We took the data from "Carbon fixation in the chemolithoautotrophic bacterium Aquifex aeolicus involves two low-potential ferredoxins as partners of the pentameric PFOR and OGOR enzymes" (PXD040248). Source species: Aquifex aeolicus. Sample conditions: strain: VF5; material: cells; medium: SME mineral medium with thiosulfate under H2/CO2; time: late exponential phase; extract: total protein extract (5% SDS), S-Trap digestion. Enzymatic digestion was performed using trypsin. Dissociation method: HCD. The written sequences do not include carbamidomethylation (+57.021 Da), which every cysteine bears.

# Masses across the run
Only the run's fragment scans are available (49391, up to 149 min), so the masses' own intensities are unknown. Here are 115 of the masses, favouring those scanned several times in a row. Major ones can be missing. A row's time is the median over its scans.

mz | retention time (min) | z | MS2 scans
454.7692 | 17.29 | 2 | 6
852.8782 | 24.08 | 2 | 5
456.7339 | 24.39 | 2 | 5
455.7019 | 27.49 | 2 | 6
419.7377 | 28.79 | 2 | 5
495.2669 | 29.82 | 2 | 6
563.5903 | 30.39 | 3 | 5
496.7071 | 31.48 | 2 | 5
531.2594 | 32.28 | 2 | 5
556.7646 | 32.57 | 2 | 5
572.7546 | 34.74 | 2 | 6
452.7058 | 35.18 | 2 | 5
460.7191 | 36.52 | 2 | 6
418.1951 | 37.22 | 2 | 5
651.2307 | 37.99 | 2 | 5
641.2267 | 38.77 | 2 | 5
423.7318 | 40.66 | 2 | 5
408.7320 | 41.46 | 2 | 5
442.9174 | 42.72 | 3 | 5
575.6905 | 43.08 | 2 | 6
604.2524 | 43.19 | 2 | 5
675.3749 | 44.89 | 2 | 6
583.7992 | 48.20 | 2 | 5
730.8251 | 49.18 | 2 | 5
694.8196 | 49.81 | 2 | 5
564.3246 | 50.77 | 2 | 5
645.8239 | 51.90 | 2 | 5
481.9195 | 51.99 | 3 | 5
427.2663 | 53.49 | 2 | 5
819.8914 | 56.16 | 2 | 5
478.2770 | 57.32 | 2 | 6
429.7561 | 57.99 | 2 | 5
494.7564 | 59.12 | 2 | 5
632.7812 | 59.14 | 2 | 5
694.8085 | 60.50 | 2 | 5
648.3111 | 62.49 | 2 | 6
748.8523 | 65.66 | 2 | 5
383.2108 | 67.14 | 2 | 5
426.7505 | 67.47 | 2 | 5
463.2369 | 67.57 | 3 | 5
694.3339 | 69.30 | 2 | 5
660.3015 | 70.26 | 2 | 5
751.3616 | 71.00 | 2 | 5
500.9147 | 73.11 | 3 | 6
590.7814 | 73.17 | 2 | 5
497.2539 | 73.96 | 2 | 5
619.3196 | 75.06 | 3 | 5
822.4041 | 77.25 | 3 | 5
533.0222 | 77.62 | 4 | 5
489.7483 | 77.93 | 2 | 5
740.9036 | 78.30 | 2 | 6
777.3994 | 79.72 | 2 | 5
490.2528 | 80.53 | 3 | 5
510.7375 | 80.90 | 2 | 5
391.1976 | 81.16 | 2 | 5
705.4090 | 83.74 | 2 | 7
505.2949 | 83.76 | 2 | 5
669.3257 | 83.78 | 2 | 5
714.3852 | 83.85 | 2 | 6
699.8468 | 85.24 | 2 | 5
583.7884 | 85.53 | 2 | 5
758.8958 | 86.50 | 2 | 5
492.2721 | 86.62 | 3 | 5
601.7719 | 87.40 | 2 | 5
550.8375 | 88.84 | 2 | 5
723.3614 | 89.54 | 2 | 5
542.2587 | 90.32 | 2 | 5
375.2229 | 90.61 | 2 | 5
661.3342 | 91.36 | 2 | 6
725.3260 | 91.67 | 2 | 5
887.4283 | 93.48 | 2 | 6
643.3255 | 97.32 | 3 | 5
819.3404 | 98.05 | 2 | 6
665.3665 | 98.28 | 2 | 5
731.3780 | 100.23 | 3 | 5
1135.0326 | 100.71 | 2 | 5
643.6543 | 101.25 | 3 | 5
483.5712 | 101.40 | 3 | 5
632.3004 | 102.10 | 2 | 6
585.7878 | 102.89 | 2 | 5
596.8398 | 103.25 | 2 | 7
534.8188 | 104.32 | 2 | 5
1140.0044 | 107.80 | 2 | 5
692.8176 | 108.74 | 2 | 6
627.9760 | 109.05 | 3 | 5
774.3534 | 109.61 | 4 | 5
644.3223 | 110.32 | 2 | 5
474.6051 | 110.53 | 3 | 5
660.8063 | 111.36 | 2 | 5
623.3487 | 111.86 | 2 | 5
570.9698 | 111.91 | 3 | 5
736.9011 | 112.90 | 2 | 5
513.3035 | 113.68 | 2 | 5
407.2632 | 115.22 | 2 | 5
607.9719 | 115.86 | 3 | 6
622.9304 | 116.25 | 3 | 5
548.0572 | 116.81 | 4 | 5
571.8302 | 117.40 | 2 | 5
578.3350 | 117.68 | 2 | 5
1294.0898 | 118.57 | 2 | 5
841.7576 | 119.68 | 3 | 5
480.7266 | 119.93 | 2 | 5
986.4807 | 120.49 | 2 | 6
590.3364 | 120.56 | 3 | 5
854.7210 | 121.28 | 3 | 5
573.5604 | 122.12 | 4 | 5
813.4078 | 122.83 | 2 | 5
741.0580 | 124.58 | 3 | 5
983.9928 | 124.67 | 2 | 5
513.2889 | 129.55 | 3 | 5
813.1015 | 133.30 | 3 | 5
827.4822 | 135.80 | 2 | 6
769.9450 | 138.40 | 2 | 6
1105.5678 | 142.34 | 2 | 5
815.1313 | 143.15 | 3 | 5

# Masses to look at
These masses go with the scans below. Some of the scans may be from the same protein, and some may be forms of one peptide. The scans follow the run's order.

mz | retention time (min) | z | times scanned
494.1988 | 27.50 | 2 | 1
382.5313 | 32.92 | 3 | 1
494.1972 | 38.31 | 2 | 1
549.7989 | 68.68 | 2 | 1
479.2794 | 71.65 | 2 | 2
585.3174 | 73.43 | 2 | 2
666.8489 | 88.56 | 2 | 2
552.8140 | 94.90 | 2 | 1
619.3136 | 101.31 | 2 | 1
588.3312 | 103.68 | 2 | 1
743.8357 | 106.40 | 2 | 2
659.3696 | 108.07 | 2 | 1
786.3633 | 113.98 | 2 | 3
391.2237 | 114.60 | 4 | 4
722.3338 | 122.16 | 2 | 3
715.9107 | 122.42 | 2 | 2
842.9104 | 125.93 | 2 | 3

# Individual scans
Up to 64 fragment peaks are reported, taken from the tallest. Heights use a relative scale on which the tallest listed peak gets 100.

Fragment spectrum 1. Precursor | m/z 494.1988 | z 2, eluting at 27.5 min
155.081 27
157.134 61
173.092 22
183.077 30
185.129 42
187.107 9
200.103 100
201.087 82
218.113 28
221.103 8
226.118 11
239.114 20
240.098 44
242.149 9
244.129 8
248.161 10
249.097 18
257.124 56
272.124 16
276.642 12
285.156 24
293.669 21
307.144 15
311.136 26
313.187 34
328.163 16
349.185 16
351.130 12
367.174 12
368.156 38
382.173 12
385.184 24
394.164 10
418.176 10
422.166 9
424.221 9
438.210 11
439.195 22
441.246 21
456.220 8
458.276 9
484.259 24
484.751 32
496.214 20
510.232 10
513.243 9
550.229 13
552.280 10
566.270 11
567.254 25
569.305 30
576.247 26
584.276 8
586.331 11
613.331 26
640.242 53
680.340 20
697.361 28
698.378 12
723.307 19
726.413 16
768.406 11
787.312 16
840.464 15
Assigned peaks:
ion	m/z
y2+ +CK	307.144
y5+ +GM(+15.99)E	640.242
y6+ +F	787.312
y6++	394.164
b2+ +EA	201.087
y3-H2O+	418.176
y5-CH4SO+	576.247
b2-H2O+	183.077
a2+	173.092
Assignment: EAFGM(+15.99)ECK (90%)
From: Phosphoenolpyruvate synthase (ppsA, O67899)
Likely interfering peptide: ALQQQQAQA [z=2] - b2+ 185.129, y2+ 218.113, b3+ 313.187, b4+ 441.246, b5+ 569.305, b6+ 697.361, b7+ 768.406

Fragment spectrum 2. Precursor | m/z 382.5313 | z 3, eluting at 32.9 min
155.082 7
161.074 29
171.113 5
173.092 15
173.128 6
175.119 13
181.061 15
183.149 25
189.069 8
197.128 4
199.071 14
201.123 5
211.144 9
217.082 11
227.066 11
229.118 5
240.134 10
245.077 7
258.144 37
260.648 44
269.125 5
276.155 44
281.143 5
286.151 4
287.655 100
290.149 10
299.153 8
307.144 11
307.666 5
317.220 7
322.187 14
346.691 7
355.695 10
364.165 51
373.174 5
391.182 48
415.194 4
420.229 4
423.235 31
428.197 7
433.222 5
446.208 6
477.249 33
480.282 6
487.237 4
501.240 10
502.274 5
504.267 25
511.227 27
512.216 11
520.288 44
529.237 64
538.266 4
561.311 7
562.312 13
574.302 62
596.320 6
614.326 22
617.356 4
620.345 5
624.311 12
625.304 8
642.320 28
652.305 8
Assigned peaks:
ion	m/z
y2+ +EK	276.155
y3+ +D	391.182
y4+ +I	504.267
y5+ +L	617.356
b2+ +ER	286.151
b3+ +E	415.194
b4+ +N	529.237
b5+ +L	642.320
y2-H2O+	258.144
y3-H2O+	373.174
y4-NH3+	487.237
b2-NH3+	269.125
b4-H2O+	511.227
b5-H2O+	624.311
a4+	501.240
a5+	614.326
Assignment: ERENLIDEK (99%)
From: Phosphoenolpyruvate synthase (ppsA, O67899)

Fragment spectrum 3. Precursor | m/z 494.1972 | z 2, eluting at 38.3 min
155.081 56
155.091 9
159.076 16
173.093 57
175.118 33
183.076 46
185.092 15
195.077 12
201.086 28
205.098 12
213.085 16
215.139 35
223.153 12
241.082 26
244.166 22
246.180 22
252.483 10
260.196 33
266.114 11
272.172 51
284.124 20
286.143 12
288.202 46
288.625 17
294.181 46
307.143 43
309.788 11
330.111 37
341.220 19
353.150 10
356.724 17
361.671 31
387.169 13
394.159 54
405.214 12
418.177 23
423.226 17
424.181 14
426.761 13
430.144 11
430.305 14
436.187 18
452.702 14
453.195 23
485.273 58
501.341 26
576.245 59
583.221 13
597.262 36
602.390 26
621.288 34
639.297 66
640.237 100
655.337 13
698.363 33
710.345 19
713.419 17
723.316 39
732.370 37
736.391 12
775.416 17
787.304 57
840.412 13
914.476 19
The same precursor as scan 1, but 11 min later. Recurring here: scan 1's b2+, y2+, y5+, y6+ and y6++.
Assigned peaks:
ion	m/z
y2+ +CK	307.143
y3+ +E	436.187
y4+ +M(+15.99)	583.221
y5+ +G	640.237
y6+ +F	787.304
y6++	394.159
b2+ +EA	201.086
y3-H2O+	418.177
y5-CH4SO+	576.245
y6-CH4SO+	723.316
b2-H2O+	183.076
b4-H2O+	387.169
a2+	173.093
Assignment: EAFGM(+15.99)ECK (99%)
From: Phosphoenolpyruvate synthase (ppsA, O67899)

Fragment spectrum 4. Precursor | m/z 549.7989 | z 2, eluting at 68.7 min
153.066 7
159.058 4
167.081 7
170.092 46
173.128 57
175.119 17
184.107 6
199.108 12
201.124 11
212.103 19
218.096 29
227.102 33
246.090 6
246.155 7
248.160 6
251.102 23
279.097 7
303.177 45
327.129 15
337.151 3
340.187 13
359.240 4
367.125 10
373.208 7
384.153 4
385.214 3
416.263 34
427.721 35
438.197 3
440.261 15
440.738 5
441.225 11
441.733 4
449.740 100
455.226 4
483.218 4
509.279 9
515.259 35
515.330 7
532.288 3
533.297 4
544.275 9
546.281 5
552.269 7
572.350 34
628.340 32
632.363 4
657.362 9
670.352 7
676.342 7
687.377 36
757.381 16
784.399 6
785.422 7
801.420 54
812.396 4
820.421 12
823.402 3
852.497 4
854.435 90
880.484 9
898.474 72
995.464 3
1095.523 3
Assigned peaks:
ion	m/z
y1+ +R	175.119
y2+ +A	246.155
y3+ +L	359.240
y4+ +G	416.263
y5+ +V	515.330
y6+ +G	572.350
y7+ +D	687.377
y8+ +N	801.420
y9+ +P	898.474
y9++	449.740
b2+ +SL	201.124
y7-NH3+	670.352
y8-NH3+	784.399
y9-H2O++	440.738
y9-NH3++	441.225
a2+	173.128
int. PN-CO	184.107
int. PN	212.103
int. PND	327.129
int. PNDG	384.153
int. PNDGV	483.218
Assignment: SLPNDGVGLAR (99%)
From: Phosphoenolpyruvate synthase (ppsA, O67899)

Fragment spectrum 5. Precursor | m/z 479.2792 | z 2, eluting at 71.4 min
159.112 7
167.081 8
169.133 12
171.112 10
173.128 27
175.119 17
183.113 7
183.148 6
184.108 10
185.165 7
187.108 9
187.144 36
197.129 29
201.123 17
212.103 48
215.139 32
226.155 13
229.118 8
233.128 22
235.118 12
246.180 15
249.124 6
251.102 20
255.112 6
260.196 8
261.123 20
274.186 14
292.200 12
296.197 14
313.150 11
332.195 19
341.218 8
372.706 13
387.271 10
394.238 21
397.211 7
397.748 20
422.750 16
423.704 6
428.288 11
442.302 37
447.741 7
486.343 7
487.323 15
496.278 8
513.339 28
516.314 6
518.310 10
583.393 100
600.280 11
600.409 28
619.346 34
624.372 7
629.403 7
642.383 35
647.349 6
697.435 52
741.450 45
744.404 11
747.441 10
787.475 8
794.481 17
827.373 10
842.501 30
Assigned peaks:
ion	m/z
y1+ +R	175.119
y2+ +V	274.186
y3+ +I	387.271
y4+ +V	486.343
y5+ +P	583.393
y5++	292.200
y6+ +N	697.435
y7+ +P	794.481
y7++	397.748
b2+ +YP	261.123
a2+	233.128
Assignment: YPNPVIVR (99%)
From: Phosphoenolpyruvate synthase (ppsA, O67899)

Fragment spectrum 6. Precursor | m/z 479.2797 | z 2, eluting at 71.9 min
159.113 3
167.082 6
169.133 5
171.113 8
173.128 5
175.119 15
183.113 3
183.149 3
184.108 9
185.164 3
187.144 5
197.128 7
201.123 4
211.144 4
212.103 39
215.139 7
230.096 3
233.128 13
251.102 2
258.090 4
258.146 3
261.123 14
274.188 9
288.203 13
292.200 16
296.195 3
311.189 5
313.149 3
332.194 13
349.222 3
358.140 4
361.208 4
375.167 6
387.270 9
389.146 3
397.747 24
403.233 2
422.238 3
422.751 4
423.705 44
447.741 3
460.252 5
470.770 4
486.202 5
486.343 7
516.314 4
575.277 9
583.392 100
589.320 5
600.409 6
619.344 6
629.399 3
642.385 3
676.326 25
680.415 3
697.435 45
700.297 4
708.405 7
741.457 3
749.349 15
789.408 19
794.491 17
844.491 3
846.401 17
Same precursor as scan 5 and at about the same time. Recurring here: that scan's y2+, y3+, y4+, y5+, y5++, y6+, y7+ and y7++.
Assigned peaks:
ion	m/z
y1+ +R	175.119
y2+ +V	274.188
y3+ +I	387.270
y4+ +V	486.343
y5+ +P	583.392
y5++	292.200
y6+ +N	697.435
y6++	349.222
y7+ +P	794.491
y7++	397.747
b2+ +YP	261.123
b3+ +N	375.167
y6-NH3+	680.415
b3-NH3+	358.140
a2+	233.128
precursor-NH3++	470.770
int. PV-CO	169.133
int. PN-CO	184.108
int. PV	197.128
int. PN	212.103
Assignment: YPNPVIVR (99%)
From: Phosphoenolpyruvate synthase (ppsA, O67899)

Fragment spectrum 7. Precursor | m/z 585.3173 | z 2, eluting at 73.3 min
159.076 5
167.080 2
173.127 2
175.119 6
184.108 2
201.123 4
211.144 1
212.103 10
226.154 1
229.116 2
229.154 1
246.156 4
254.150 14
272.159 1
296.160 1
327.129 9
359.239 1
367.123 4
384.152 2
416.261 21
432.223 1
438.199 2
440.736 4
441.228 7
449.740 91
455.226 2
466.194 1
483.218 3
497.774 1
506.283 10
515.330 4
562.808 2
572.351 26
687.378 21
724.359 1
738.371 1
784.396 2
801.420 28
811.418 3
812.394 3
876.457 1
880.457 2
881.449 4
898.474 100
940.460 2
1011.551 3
Compared with scan 4, this peptide measures about 71.04 Da heavier. The peaks in common include scan 4's y3+, y4+, y5+, y6+, y7+, y8+, y9+ and y9++. Shifted by that mass: that scan's b2+ to 272.159 (b3+ here).
Assigned peaks:
ion	m/z
y1+ +R	175.119
y2+ +A	246.156
y3+ +L	359.239
y4+ +G	416.261
y5+ +V	515.330
y6+ +G	572.351
y7+ +D	687.378
y8+ +N	801.420
y9+ +P	898.474
y9++	449.740
y10+ +L	1011.551
y10++	506.283
b2+ +AS	159.076
b3+ +L	272.159
y8-NH3+	784.396
y9-H2O+	880.457
y9-NH3+	881.449
y9-H2O++	440.736
y9-NH3++	441.228
y10-NH3++	497.774
b3-H2O+	254.150
int. SL-CO	173.127
int. PN-CO	184.108
int. SL	201.123
int. LP	211.144
int. PN	212.103
int. PND	327.129
int. PNDG	384.152
int. PNDGV	483.218
Assignment: ASLPNDGVGLAR (99%)
From: Phosphoenolpyruvate synthase (ppsA, O67899)

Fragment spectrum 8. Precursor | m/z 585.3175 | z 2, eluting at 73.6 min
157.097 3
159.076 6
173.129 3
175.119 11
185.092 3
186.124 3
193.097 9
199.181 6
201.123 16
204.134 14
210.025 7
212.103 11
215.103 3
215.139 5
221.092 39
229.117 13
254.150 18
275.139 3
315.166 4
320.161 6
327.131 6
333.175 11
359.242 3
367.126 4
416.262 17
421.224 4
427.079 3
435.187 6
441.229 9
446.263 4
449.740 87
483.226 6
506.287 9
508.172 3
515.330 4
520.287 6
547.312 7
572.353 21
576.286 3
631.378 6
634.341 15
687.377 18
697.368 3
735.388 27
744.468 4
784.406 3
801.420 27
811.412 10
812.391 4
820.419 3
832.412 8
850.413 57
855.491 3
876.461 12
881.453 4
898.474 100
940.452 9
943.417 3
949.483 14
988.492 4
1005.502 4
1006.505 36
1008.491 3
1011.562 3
The same precursor as scan 7 and at about the same time. Recurring here: scan 7's y5+, y6+, y7+, y8+, y9+, y9++, y10+ and y10++.
Assigned peaks:
ion	m/z
y1+ +R	175.119
y3+ +LA	359.242
y4+ +G	416.262
y5+ +V	515.330
y6+ +G	572.353
y7+ +D	687.377
y8+ +N	801.420
y9+ +P	898.474
y9++	449.740
y10+ +L	1011.562
y10++	506.287
b2+ +AS	159.076
y9-NH3+	881.453
y9-NH3++	441.229
b3-H2O+	254.150
int. GV	157.097
int. SL-CO	173.129
int. SL	201.123
int. PN	212.103
int. PND	327.131
Assignment: ASLPNDGVGLAR (99%)
From: Phosphoenolpyruvate synthase (ppsA, O67899)

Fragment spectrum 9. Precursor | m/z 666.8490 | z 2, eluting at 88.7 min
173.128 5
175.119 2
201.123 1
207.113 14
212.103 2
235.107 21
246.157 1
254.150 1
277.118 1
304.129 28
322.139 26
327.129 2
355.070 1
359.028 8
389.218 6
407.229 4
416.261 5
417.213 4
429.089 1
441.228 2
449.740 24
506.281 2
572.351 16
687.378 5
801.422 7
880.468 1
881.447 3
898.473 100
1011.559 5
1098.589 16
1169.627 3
Compared with scan 8, the neutral mass is about 163.06 Da heavier. Shared peaks include scan 8's y4+, y6+, y7+, y8+, y9+, y9++, y10+ and y10++. Shifted by that mass: scan 8's b2+ to 322.139 (b3+ here).
Assigned peaks:
ion	m/z
y1+ +R	175.119
y2+ +A	246.157
y4+ +GL	416.261
y6+ +GV	572.351
y7+ +D	687.378
y8+ +N	801.422
y9+ +P	898.473
y9++	449.740
y10+ +L	1011.559
y10++	506.281
y11+ +S	1098.589
y12+ +A	1169.627
b2+ +YA	235.107
b3+ +S	322.139
y9-H2O+	880.468
y9-NH3+	881.447
y9-NH3++	441.228
b3-H2O+	304.129
b4-H2O+	417.213
a2+	207.113
int. SL-CO	173.128
int. SL	201.123
int. PN	212.103
int. PND	327.129
Assignment: YASLPNDGVGLAR (99%)
From: Phosphoenolpyruvate synthase (ppsA, O67899)

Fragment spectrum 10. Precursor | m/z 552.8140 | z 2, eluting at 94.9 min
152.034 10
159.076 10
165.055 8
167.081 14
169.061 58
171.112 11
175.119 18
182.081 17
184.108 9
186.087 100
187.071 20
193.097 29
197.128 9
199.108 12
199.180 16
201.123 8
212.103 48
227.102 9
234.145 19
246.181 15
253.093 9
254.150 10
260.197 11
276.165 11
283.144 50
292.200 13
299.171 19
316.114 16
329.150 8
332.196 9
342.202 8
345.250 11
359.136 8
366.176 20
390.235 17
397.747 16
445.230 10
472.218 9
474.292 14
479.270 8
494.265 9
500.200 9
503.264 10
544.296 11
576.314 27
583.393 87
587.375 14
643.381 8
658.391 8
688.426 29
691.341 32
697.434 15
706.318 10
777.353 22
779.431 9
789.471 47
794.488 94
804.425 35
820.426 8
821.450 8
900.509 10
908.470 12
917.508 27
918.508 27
Compared with scan 6, this peptide measures about 147.07 Da heavier. The peaks in common include scan 6's y1+, y5+, y5++, y6+, y7+ and y7++.
Assigned peaks:
ion	m/z
y1+ +R	175.119
y5+	583.393
y5++	292.200
y6+ +N	697.434
y7+ +P	794.488
y7++	397.747
a2+	283.144
precursor-NH3++	544.296
int. YPNP	472.218
Assignment: FYPNPVIVR (99%)
From: Phosphoenolpyruvate synthase (ppsA, O67899)

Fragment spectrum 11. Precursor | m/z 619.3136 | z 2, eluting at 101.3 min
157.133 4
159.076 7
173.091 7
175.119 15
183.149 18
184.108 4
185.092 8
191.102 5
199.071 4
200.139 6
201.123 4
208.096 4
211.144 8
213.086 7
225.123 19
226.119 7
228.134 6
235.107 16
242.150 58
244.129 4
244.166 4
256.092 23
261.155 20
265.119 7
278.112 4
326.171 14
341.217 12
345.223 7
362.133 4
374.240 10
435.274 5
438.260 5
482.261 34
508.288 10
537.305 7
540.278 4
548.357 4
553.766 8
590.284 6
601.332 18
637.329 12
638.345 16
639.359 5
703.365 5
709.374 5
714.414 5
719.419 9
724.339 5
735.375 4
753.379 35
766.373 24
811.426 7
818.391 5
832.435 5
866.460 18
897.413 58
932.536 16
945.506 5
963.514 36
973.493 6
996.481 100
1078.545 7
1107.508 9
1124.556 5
Assigned peaks:
ion	m/z
y1+ +R	175.119
y3+ +GL	345.223
y4+ +Y	508.288
y5+ +E	637.329
y6+ +E	766.373
y7+ +M	897.413
y8+ +V	996.481
b2+ +LQ	242.150
b3+ +V	341.217
y9-NH3+	1107.508
y9-H2O++	553.766
b2-NH3+	225.123
int. QV-CO	200.139
int. QV	228.134
Assignment: LQVMEEYGLR (99%)
From: Phosphoenolpyruvate synthase (ppsA, O67899)

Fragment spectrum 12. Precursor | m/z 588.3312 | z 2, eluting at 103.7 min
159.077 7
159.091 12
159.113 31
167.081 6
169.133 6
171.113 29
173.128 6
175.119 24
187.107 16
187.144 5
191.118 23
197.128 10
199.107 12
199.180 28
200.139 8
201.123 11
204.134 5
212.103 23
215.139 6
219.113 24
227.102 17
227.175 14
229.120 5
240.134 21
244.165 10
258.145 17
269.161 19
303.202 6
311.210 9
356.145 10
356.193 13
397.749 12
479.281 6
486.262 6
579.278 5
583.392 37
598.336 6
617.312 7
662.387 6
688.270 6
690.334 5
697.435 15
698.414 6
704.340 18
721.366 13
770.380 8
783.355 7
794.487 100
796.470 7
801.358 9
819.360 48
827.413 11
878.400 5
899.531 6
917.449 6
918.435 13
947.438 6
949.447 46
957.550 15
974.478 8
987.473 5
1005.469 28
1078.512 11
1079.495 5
Against scan 10, this peptide measures about 71.03 Da heavier. Shared peaks include scan 10's y1+, y5+, y6+, y7+ and y7++.
Assigned peaks:
ion	m/z
y1+ +R	175.119
y5+	583.392
y6+ +N	697.435
y7+ +P	794.487
y7++	397.749
y8+ +Y	957.550
y8++	479.281
b2+ +AF	219.113
a2+	191.118
Assignment: AFYPNPVIVR (99%)
From: Phosphoenolpyruvate synthase (ppsA, O67899)

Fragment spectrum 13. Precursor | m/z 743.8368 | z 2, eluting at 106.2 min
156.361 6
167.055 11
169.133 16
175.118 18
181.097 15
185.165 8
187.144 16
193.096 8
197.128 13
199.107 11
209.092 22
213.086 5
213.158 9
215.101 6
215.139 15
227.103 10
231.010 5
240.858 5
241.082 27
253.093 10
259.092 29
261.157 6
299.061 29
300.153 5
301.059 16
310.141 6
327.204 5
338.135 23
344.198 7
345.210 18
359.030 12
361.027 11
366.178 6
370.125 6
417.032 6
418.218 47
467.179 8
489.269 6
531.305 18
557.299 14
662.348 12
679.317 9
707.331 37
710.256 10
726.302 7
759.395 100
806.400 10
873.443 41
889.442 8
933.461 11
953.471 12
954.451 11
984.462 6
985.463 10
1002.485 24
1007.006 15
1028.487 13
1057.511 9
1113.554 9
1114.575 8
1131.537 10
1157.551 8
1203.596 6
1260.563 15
Assigned peaks:
ion	m/z
y1+ +R	175.118
y3+ +GW	418.218
y4+ +L	531.305
y5+ +M	662.348
y6+ +P	759.395
y7+ +N	873.443
y8+ +E	1002.485
y9+ +E	1131.537
y10+ +E	1260.563
y11++ +P	679.317
b2+ +EP	227.103
y8-H2O+	984.462
y8-NH3+	985.463
b2-H2O+	209.092
b3-H2O+	338.135
b4-H2O+	467.179
b6-H2O+	710.256
a2+	199.107
int. EE-H2O	241.082
int. EE	259.092
Assignment: EPEEENPMLGWR (99%)
From: Phosphoenolpyruvate synthase (ppsA, O67899)

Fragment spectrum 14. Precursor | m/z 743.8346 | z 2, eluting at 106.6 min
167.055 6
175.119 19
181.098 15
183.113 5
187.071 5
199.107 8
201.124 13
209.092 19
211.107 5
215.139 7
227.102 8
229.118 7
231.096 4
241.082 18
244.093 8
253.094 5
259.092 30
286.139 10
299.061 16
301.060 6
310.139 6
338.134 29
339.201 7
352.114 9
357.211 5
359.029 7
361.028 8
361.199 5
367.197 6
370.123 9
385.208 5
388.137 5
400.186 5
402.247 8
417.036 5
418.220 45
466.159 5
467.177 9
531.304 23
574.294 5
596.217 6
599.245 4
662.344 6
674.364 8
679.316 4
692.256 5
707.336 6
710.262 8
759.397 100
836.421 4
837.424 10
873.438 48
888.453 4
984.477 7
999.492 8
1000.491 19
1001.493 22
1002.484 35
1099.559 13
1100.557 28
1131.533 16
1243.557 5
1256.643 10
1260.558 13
Same precursor as scan 13 and at about the same time. Shared peaks include scan 13's y4+, y5+, y6+, y7+, y8+, y9+, y10+ and y11++.
Assigned peaks:
ion	m/z
y1+ +R	175.119
y2+ +W	361.199
y3+ +G	418.220
y4+ +L	531.304
y5+ +M	662.344
y6+ +P	759.397
y7+ +N	873.438
y8+ +E	1002.484
y9+ +E	1131.533
y10+ +E	1260.558
y11++ +P	679.316
b2+ +EP	227.102
y8-H2O+	984.477
b2-H2O+	209.092
b3-H2O+	338.134
b4-H2O+	467.177
b5-H2O+	596.217
b6-H2O+	710.262
a2+	199.107
int. EE-CO	231.096
int. EE-H2O	241.082
int. EN	244.093
int. EE	259.092
int. EEE-H2O	370.123
int. EEE	388.137
Assignment: EPEEENPMLGWR (99%)
From: Phosphoenolpyruvate synthase (ppsA, O67899)

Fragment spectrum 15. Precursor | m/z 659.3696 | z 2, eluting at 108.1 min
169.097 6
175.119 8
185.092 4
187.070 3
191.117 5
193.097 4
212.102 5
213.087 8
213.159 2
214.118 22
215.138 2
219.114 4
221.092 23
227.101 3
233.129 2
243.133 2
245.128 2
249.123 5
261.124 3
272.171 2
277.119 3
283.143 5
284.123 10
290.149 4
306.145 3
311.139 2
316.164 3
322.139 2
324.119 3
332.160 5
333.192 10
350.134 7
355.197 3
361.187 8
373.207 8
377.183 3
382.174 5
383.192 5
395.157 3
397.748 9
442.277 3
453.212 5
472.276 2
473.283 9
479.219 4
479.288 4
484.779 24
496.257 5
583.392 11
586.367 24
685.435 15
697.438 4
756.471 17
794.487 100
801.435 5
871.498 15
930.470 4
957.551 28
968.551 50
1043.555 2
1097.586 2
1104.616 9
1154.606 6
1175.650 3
Compared with scan 12, the neutral mass is about 142.08 Da heavier. Shared peaks include scan 12's y1+, y5+, y6+, y7+, y7++ and y8+. Moved by the same mass: scan 12's b2+ to 361.187 (b4+ here).
Assigned peaks:
ion	m/z
y1+ +R	175.119
y5+	583.392
y6+ +N	697.438
y7+ +P	794.487
y7++	397.748
y8+ +Y	957.551
y9+ +F	1104.616
y10+ +A	1175.650
b3+ +AAA	214.118
b4+ +F	361.187
a4+	333.192
int. AAF	290.149
int. AFY	382.174
int. AAFY	453.212
Assignment: AAAFYPNPVIVR (99%)
From: Phosphoenolpyruvate synthase (ppsA, O67899)

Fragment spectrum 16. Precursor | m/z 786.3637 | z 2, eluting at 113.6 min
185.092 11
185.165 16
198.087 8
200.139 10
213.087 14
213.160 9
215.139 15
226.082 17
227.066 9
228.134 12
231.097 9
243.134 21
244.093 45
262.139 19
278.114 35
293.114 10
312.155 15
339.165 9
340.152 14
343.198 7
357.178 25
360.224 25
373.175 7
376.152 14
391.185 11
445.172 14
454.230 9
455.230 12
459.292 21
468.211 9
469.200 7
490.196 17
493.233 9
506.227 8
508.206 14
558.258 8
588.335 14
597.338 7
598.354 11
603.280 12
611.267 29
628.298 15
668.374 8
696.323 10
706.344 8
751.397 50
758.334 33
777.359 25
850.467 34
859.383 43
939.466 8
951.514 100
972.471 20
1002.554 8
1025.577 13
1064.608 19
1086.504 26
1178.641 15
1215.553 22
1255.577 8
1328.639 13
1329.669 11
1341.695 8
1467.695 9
Assigned peaks:
ion	m/z
y2+ +DK	262.139
y3+ +E	391.185
y5+ +GY	611.267
y6+ +F	758.334
y7+ +T	859.383
y8+ +L	972.471
y9+ +N	1086.504
y10+ +E	1215.553
y11+ +I	1328.639
b2+ +QD	244.093
b3+ +I	357.178
y3-H2O+	373.175
b2-H2O+	226.082
b2-NH3+	227.066
b3-H2O+	339.165
b3-NH3+	340.152
b4-H2O+	468.211
b6-NH3+	696.323
precursor-H2O++	777.359
Assignment: QDIENLTFGYEDK (99%)
From: Phosphoenolpyruvate synthase (ppsA, O67899)

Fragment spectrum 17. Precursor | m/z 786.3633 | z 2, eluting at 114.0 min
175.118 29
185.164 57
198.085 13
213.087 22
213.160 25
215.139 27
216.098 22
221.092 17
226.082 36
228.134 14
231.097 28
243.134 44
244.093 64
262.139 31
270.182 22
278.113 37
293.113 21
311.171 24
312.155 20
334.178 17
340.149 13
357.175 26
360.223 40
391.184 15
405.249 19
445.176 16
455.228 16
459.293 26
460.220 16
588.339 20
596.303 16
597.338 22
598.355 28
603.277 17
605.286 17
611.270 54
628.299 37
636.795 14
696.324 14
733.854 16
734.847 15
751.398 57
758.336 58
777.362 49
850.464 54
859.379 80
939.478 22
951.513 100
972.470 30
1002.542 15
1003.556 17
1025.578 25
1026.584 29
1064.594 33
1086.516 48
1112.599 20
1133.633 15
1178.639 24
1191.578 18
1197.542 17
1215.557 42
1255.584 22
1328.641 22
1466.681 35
Same precursor as scan 16 and at about the same time. The peaks in common include scan 16's y3+, y5+, y6+, y7+, y8+, y9+, y10+ and y11+.
Assigned peaks:
ion	m/z
y2+ +DK	262.139
y3+ +E	391.184
y5+ +GY	611.270
y6+ +F	758.336
y7+ +T	859.379
y8+ +L	972.470
y9+ +N	1086.516
y10+ +E	1215.557
y11+ +I	1328.641
b2+ +QD	244.093
b3+ +I	357.175
y10-H2O+	1197.542
b2-H2O+	226.082
b3-NH3+	340.149
b6-NH3+	696.324
a2+	216.098
precursor-H2O++	777.362
Assignment: QDIENLTFGYEDK (99%)
From: Phosphoenolpyruvate synthase (ppsA, O67899)

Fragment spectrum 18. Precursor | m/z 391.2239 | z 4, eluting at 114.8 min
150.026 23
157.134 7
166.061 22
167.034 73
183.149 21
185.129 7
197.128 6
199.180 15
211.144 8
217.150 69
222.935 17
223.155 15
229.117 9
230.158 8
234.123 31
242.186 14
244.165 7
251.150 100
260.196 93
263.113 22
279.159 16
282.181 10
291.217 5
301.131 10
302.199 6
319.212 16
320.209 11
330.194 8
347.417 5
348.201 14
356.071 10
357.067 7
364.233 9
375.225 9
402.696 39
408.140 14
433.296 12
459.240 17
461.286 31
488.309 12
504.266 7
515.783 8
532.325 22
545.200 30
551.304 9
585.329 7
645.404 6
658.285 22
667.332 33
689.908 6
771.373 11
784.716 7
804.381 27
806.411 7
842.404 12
Assigned peaks:
ion	m/z
y2+ +LK	260.196
y3+ +D	375.225
y4+ +E	504.266
y5+ +Y	667.332
y6+ +H	804.381
y6++	402.696
y7++ +L	459.240
y8++ +L	515.783
y9++ +A	551.304
b2+ +IH	251.150
b3+ +P	348.201
b4+ +L	461.286
b5+ +A	532.325
b6+ +L	645.404
y2-H2O+	242.186
b3-H2O+	330.194
b10-H2O++	585.329
a2+	223.155
a3+	320.209
int. LA-CO	157.134
int. PL-CO	183.149
int. LA	185.129
int. PL	211.144
int. DL	229.117
int. PLA	282.181
int. HY	301.131
int. LLH	364.233
int. YED	408.140
int. HYED	545.200
Assignment: IHPLALLHYEDLK (99%)
From: Phosphoenolpyruvate synthase (ppsA, O67899)

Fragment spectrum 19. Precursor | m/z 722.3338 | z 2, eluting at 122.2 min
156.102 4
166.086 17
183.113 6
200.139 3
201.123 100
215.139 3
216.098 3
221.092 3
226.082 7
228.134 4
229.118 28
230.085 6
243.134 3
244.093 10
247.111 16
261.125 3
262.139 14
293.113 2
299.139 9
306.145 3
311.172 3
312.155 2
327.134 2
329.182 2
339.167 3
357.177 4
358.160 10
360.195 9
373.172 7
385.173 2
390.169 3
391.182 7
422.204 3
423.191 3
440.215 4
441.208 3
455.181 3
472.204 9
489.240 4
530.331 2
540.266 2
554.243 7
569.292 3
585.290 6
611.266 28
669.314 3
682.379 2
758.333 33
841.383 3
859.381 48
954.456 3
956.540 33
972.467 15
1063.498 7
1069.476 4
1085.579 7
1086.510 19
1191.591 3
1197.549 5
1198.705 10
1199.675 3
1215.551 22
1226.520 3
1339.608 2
Against scan 17, this peptide measures about 128.06 Da lighter. Shared peaks include that scan's y2+, y3+, y5+, y6+, y7+, y8+, y9+ and y10+. Moved by the same mass: scan 17's b3+ to 229.118 (b2+ here).
Assigned peaks:
ion	m/z
y2+ +DK	262.139
y3+ +E	391.182
y4+ +Y	554.243
y5+ +G	611.266
y6+ +F	758.333
y7+ +T	859.381
y8+ +L	972.467
y9+ +N	1086.510
y10+ +E	1215.551
b2+ +DI	229.118
b3+ +E	358.160
b4+ +N	472.204
b5+ +L	585.290
y3-H2O+	373.172
y8-H2O+	954.456
y9-NH3+	1069.476
y10-H2O+	1197.549
b4-NH3+	455.181
b6-NH3+	669.314
a2+	201.123
int. NL-CO	200.139
int. LT	215.139
int. EN-CO	216.098
int. GY	221.092
int. EN-H2O	226.082
int. NL	228.134
int. IE	243.134
int. EN	244.093
int. YE	293.113
int. TFG	306.145
int. NLT-H2O	311.172
int. NLT	329.182
int. IEN-H2O	339.167
int. IEN	357.177
Assignment: DIENLTFGYEDK (99%)
From: Phosphoenolpyruvate synthase (ppsA, O67899)

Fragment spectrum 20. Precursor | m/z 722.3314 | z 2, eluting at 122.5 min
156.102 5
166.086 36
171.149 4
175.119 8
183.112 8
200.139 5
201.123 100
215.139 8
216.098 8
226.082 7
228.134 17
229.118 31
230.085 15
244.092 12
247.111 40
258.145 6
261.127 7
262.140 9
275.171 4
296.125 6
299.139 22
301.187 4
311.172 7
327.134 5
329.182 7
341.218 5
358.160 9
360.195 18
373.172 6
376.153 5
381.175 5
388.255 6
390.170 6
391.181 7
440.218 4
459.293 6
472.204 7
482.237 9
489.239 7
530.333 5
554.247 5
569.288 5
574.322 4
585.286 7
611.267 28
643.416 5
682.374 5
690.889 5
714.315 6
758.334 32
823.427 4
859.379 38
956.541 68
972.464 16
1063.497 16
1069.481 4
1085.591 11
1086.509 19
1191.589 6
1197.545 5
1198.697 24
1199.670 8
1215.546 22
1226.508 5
The same precursor as scan 19 and at about the same time. The peaks in common include that scan's y3+, y4+, y5+, y6+, y7+, y8+, y9+ and y10+.
Assigned peaks:
ion	m/z
y2+ +DK	262.140
y3+ +E	391.181
y4+ +Y	554.247
y5+ +G	611.267
y6+ +F	758.334
y7+ +T	859.379
y8+ +L	972.464
y9+ +N	1086.509
y10+ +E	1215.546
b2+ +DI	229.118
b3+ +E	358.160
b4+ +N	472.204
b5+ +L	585.286
y3-H2O+	373.172
y9-NH3+	1069.481
y10-H2O+	1197.545
a2+	201.123
int. NL-CO	200.139
int. LT	215.139
int. EN-CO	216.098
int. EN-H2O	226.082
int. NL	228.134
int. EN	244.092
int. NLT-H2O	311.172
int. NLT	329.182
Assignment: DIENLTFGYEDK (90%)
From: Phosphoenolpyruvate synthase (ppsA, O67899)

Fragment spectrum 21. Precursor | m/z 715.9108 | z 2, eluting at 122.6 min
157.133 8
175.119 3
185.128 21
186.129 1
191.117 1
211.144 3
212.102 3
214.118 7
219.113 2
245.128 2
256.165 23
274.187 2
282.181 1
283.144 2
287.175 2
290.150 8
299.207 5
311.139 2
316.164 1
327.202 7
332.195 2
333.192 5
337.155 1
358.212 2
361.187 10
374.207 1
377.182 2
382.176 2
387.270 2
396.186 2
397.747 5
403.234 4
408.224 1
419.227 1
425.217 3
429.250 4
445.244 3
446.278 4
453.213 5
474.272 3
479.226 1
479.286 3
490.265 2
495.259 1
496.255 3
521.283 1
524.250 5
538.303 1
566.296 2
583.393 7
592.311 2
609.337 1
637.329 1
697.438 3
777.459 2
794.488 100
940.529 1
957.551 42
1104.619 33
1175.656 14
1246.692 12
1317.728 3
Against scan 15, the neutral mass is about 113.08 Da heavier. Shared peaks include that scan's y1+, y5+, y6+, y7+, y7++, y8+, y9+ and y10+. Shifted by that mass: scan 15's b3+ to 327.202 (b4+ here), b4+ to 474.272 (b5+ here).
Assigned peaks:
ion	m/z
y1+ +R	175.119
y2+ +V	274.187
y3+ +I	387.270
y5+ +PV	583.393
y6+ +N	697.438
y7+ +P	794.488
y7++	397.747
y8+ +Y	957.551
y9+ +F	1104.619
y10+ +A	1175.656
y11+ +A	1246.692
y12+ +A	1317.728
b2+ +IA	185.128
b3+ +A	256.165
b4+ +A	327.202
b5+ +F	474.272
b6+ +Y	637.329
y7-NH3+	777.459
y8-NH3+	940.529
a2+	157.133
a4+	299.207
a5+	446.278
a6+	609.337
int. AF-CO	191.117
int. PN	212.102
int. AAA	214.118
int. AF	219.113
int. FY-CO	283.144
int. AAF	290.150
int. FY	311.139
int. AAAF	361.187
int. AFY	382.176
int. PNPV	408.224
int. AAFY	453.213
int. AFYP	479.226
b2+ 13C	186.129
Assignment: IAAAFYPNPVIVR (99%)
From: Phosphoenolpyruvate synthase (ppsA, O67899)

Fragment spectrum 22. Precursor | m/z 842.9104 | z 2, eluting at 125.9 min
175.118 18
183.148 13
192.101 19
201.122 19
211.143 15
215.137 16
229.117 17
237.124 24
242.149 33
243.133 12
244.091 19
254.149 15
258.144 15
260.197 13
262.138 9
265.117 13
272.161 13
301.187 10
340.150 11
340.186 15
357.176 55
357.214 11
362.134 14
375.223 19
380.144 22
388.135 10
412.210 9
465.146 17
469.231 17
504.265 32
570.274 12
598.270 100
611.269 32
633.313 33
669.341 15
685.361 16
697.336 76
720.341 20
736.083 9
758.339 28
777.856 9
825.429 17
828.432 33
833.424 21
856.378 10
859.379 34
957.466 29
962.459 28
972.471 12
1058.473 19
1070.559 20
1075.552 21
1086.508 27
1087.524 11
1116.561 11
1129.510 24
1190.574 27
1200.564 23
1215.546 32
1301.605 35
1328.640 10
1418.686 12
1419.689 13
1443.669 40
Against scan 16, this peptide measures about 113.09 Da heavier. Recurring here: that scan's y2+, y5+, y6+, y7+, y8+, y9+, y10+ and y11+. Moved by the same mass: that scan's b2+ to 357.176 (b3+ here).
Assigned peaks:
ion	m/z
y2+ +DK	262.138
y5+ +GYE	611.269
y6+ +F	758.339
y7+ +T	859.379
y8+ +L	972.471
y9+ +N	1086.508
y10+ +E	1215.546
y11+ +I	1328.640
y12+ +D	1443.669
b2+ +LQ	242.149
b3+ +D	357.176
y13-NH3++	777.856
b3-NH3+	340.150
Assignment: LQDIENLTFGYEDK (99%)
From: Phosphoenolpyruvate synthase (ppsA, O67899)

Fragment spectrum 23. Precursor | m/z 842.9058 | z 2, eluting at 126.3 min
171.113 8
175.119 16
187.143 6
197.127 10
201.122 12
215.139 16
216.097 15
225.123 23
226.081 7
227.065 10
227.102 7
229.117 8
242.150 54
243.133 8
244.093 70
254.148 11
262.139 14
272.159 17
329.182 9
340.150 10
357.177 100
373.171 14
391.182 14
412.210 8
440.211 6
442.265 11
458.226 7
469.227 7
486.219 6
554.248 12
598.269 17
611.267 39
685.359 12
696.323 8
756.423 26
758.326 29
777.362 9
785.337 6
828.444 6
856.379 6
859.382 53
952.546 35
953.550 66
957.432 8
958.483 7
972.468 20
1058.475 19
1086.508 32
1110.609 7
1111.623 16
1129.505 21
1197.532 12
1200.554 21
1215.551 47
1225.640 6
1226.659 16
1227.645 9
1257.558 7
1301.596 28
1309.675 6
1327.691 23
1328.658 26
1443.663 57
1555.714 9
Same precursor as scan 22 and at about the same time. Shared peaks include that scan's b3+, y2+, y5+, y7+, y8+, y9+, y10+ and y12+.
Assigned peaks:
ion	m/z
y2+ +DK	262.139
y3+ +E	391.182
y4+ +Y	554.248
y5+ +G	611.267
y7+ +TF	859.382
y8+ +L	972.468
y9+ +N	1086.508
y10+ +E	1215.551
y12+ +DI	1443.663
b2+ +LQ	242.150
b3+ +D	357.177
y3-H2O+	373.171
y10-H2O+	1197.532
y13-H2O++	777.362
b2-NH3+	225.123
b3-NH3+	340.150
b6-NH3+	696.323
a3+	329.182
int. LT-CO	187.143
int. LT-H2O	197.127
int. DI-CO	201.122
int. LT	215.139
int. QD-CO	216.097
int. DI	229.117
int. IE	243.133
int. QD	244.093
int. ENLT	458.226
int. QDIE	486.219
Assignment: LQDIENLTFGYEDK (99%)
From: Phosphoenolpyruvate synthase (ppsA, O67899)

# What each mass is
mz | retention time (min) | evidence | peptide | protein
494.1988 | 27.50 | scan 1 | EAFGM(+15.99)ECK | ppsA
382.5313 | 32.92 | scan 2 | ERENLIDEK | ppsA
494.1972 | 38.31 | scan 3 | EAFGM(+15.99)ECK | ppsA
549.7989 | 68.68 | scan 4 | SLPNDGVGLAR | ppsA
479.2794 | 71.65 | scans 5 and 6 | YPNPVIVR | ppsA
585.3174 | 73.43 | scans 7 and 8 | ASLPNDGVGLAR | ppsA
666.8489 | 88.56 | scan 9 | YASLPNDGVGLAR | ppsA
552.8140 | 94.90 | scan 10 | FYPNPVIVR | ppsA
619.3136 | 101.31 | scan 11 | LQVMEEYGLR | ppsA
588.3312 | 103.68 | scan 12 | AFYPNPVIVR | ppsA
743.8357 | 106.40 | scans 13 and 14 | EPEEENPMLGWR | ppsA
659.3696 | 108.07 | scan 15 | AAAFYPNPVIVR | ppsA
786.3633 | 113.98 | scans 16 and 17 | QDIENLTFGYEDK | ppsA
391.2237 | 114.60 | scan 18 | IHPLALLHYEDLK | ppsA
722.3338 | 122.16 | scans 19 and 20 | DIENLTFGYEDK | ppsA
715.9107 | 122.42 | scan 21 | IAAAFYPNPVIVR | ppsA
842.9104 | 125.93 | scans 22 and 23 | LQDIENLTFGYEDK | ppsA

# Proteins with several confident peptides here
- Scans 1, 2, 3, 4, 5, 6, 7, 8, 9, 10, 11, 12, 13, 14, 15, 16, 17, 18, 19, 20, 21, 22 and 23: 16 peptides of Phosphoenolpyruvate synthase (ppsA, O67899). These scans cover residues 511-523, 534-546, 553-561, 596-609, 624-636, 655-666, 678-685 and 716-725 of its 856 residues.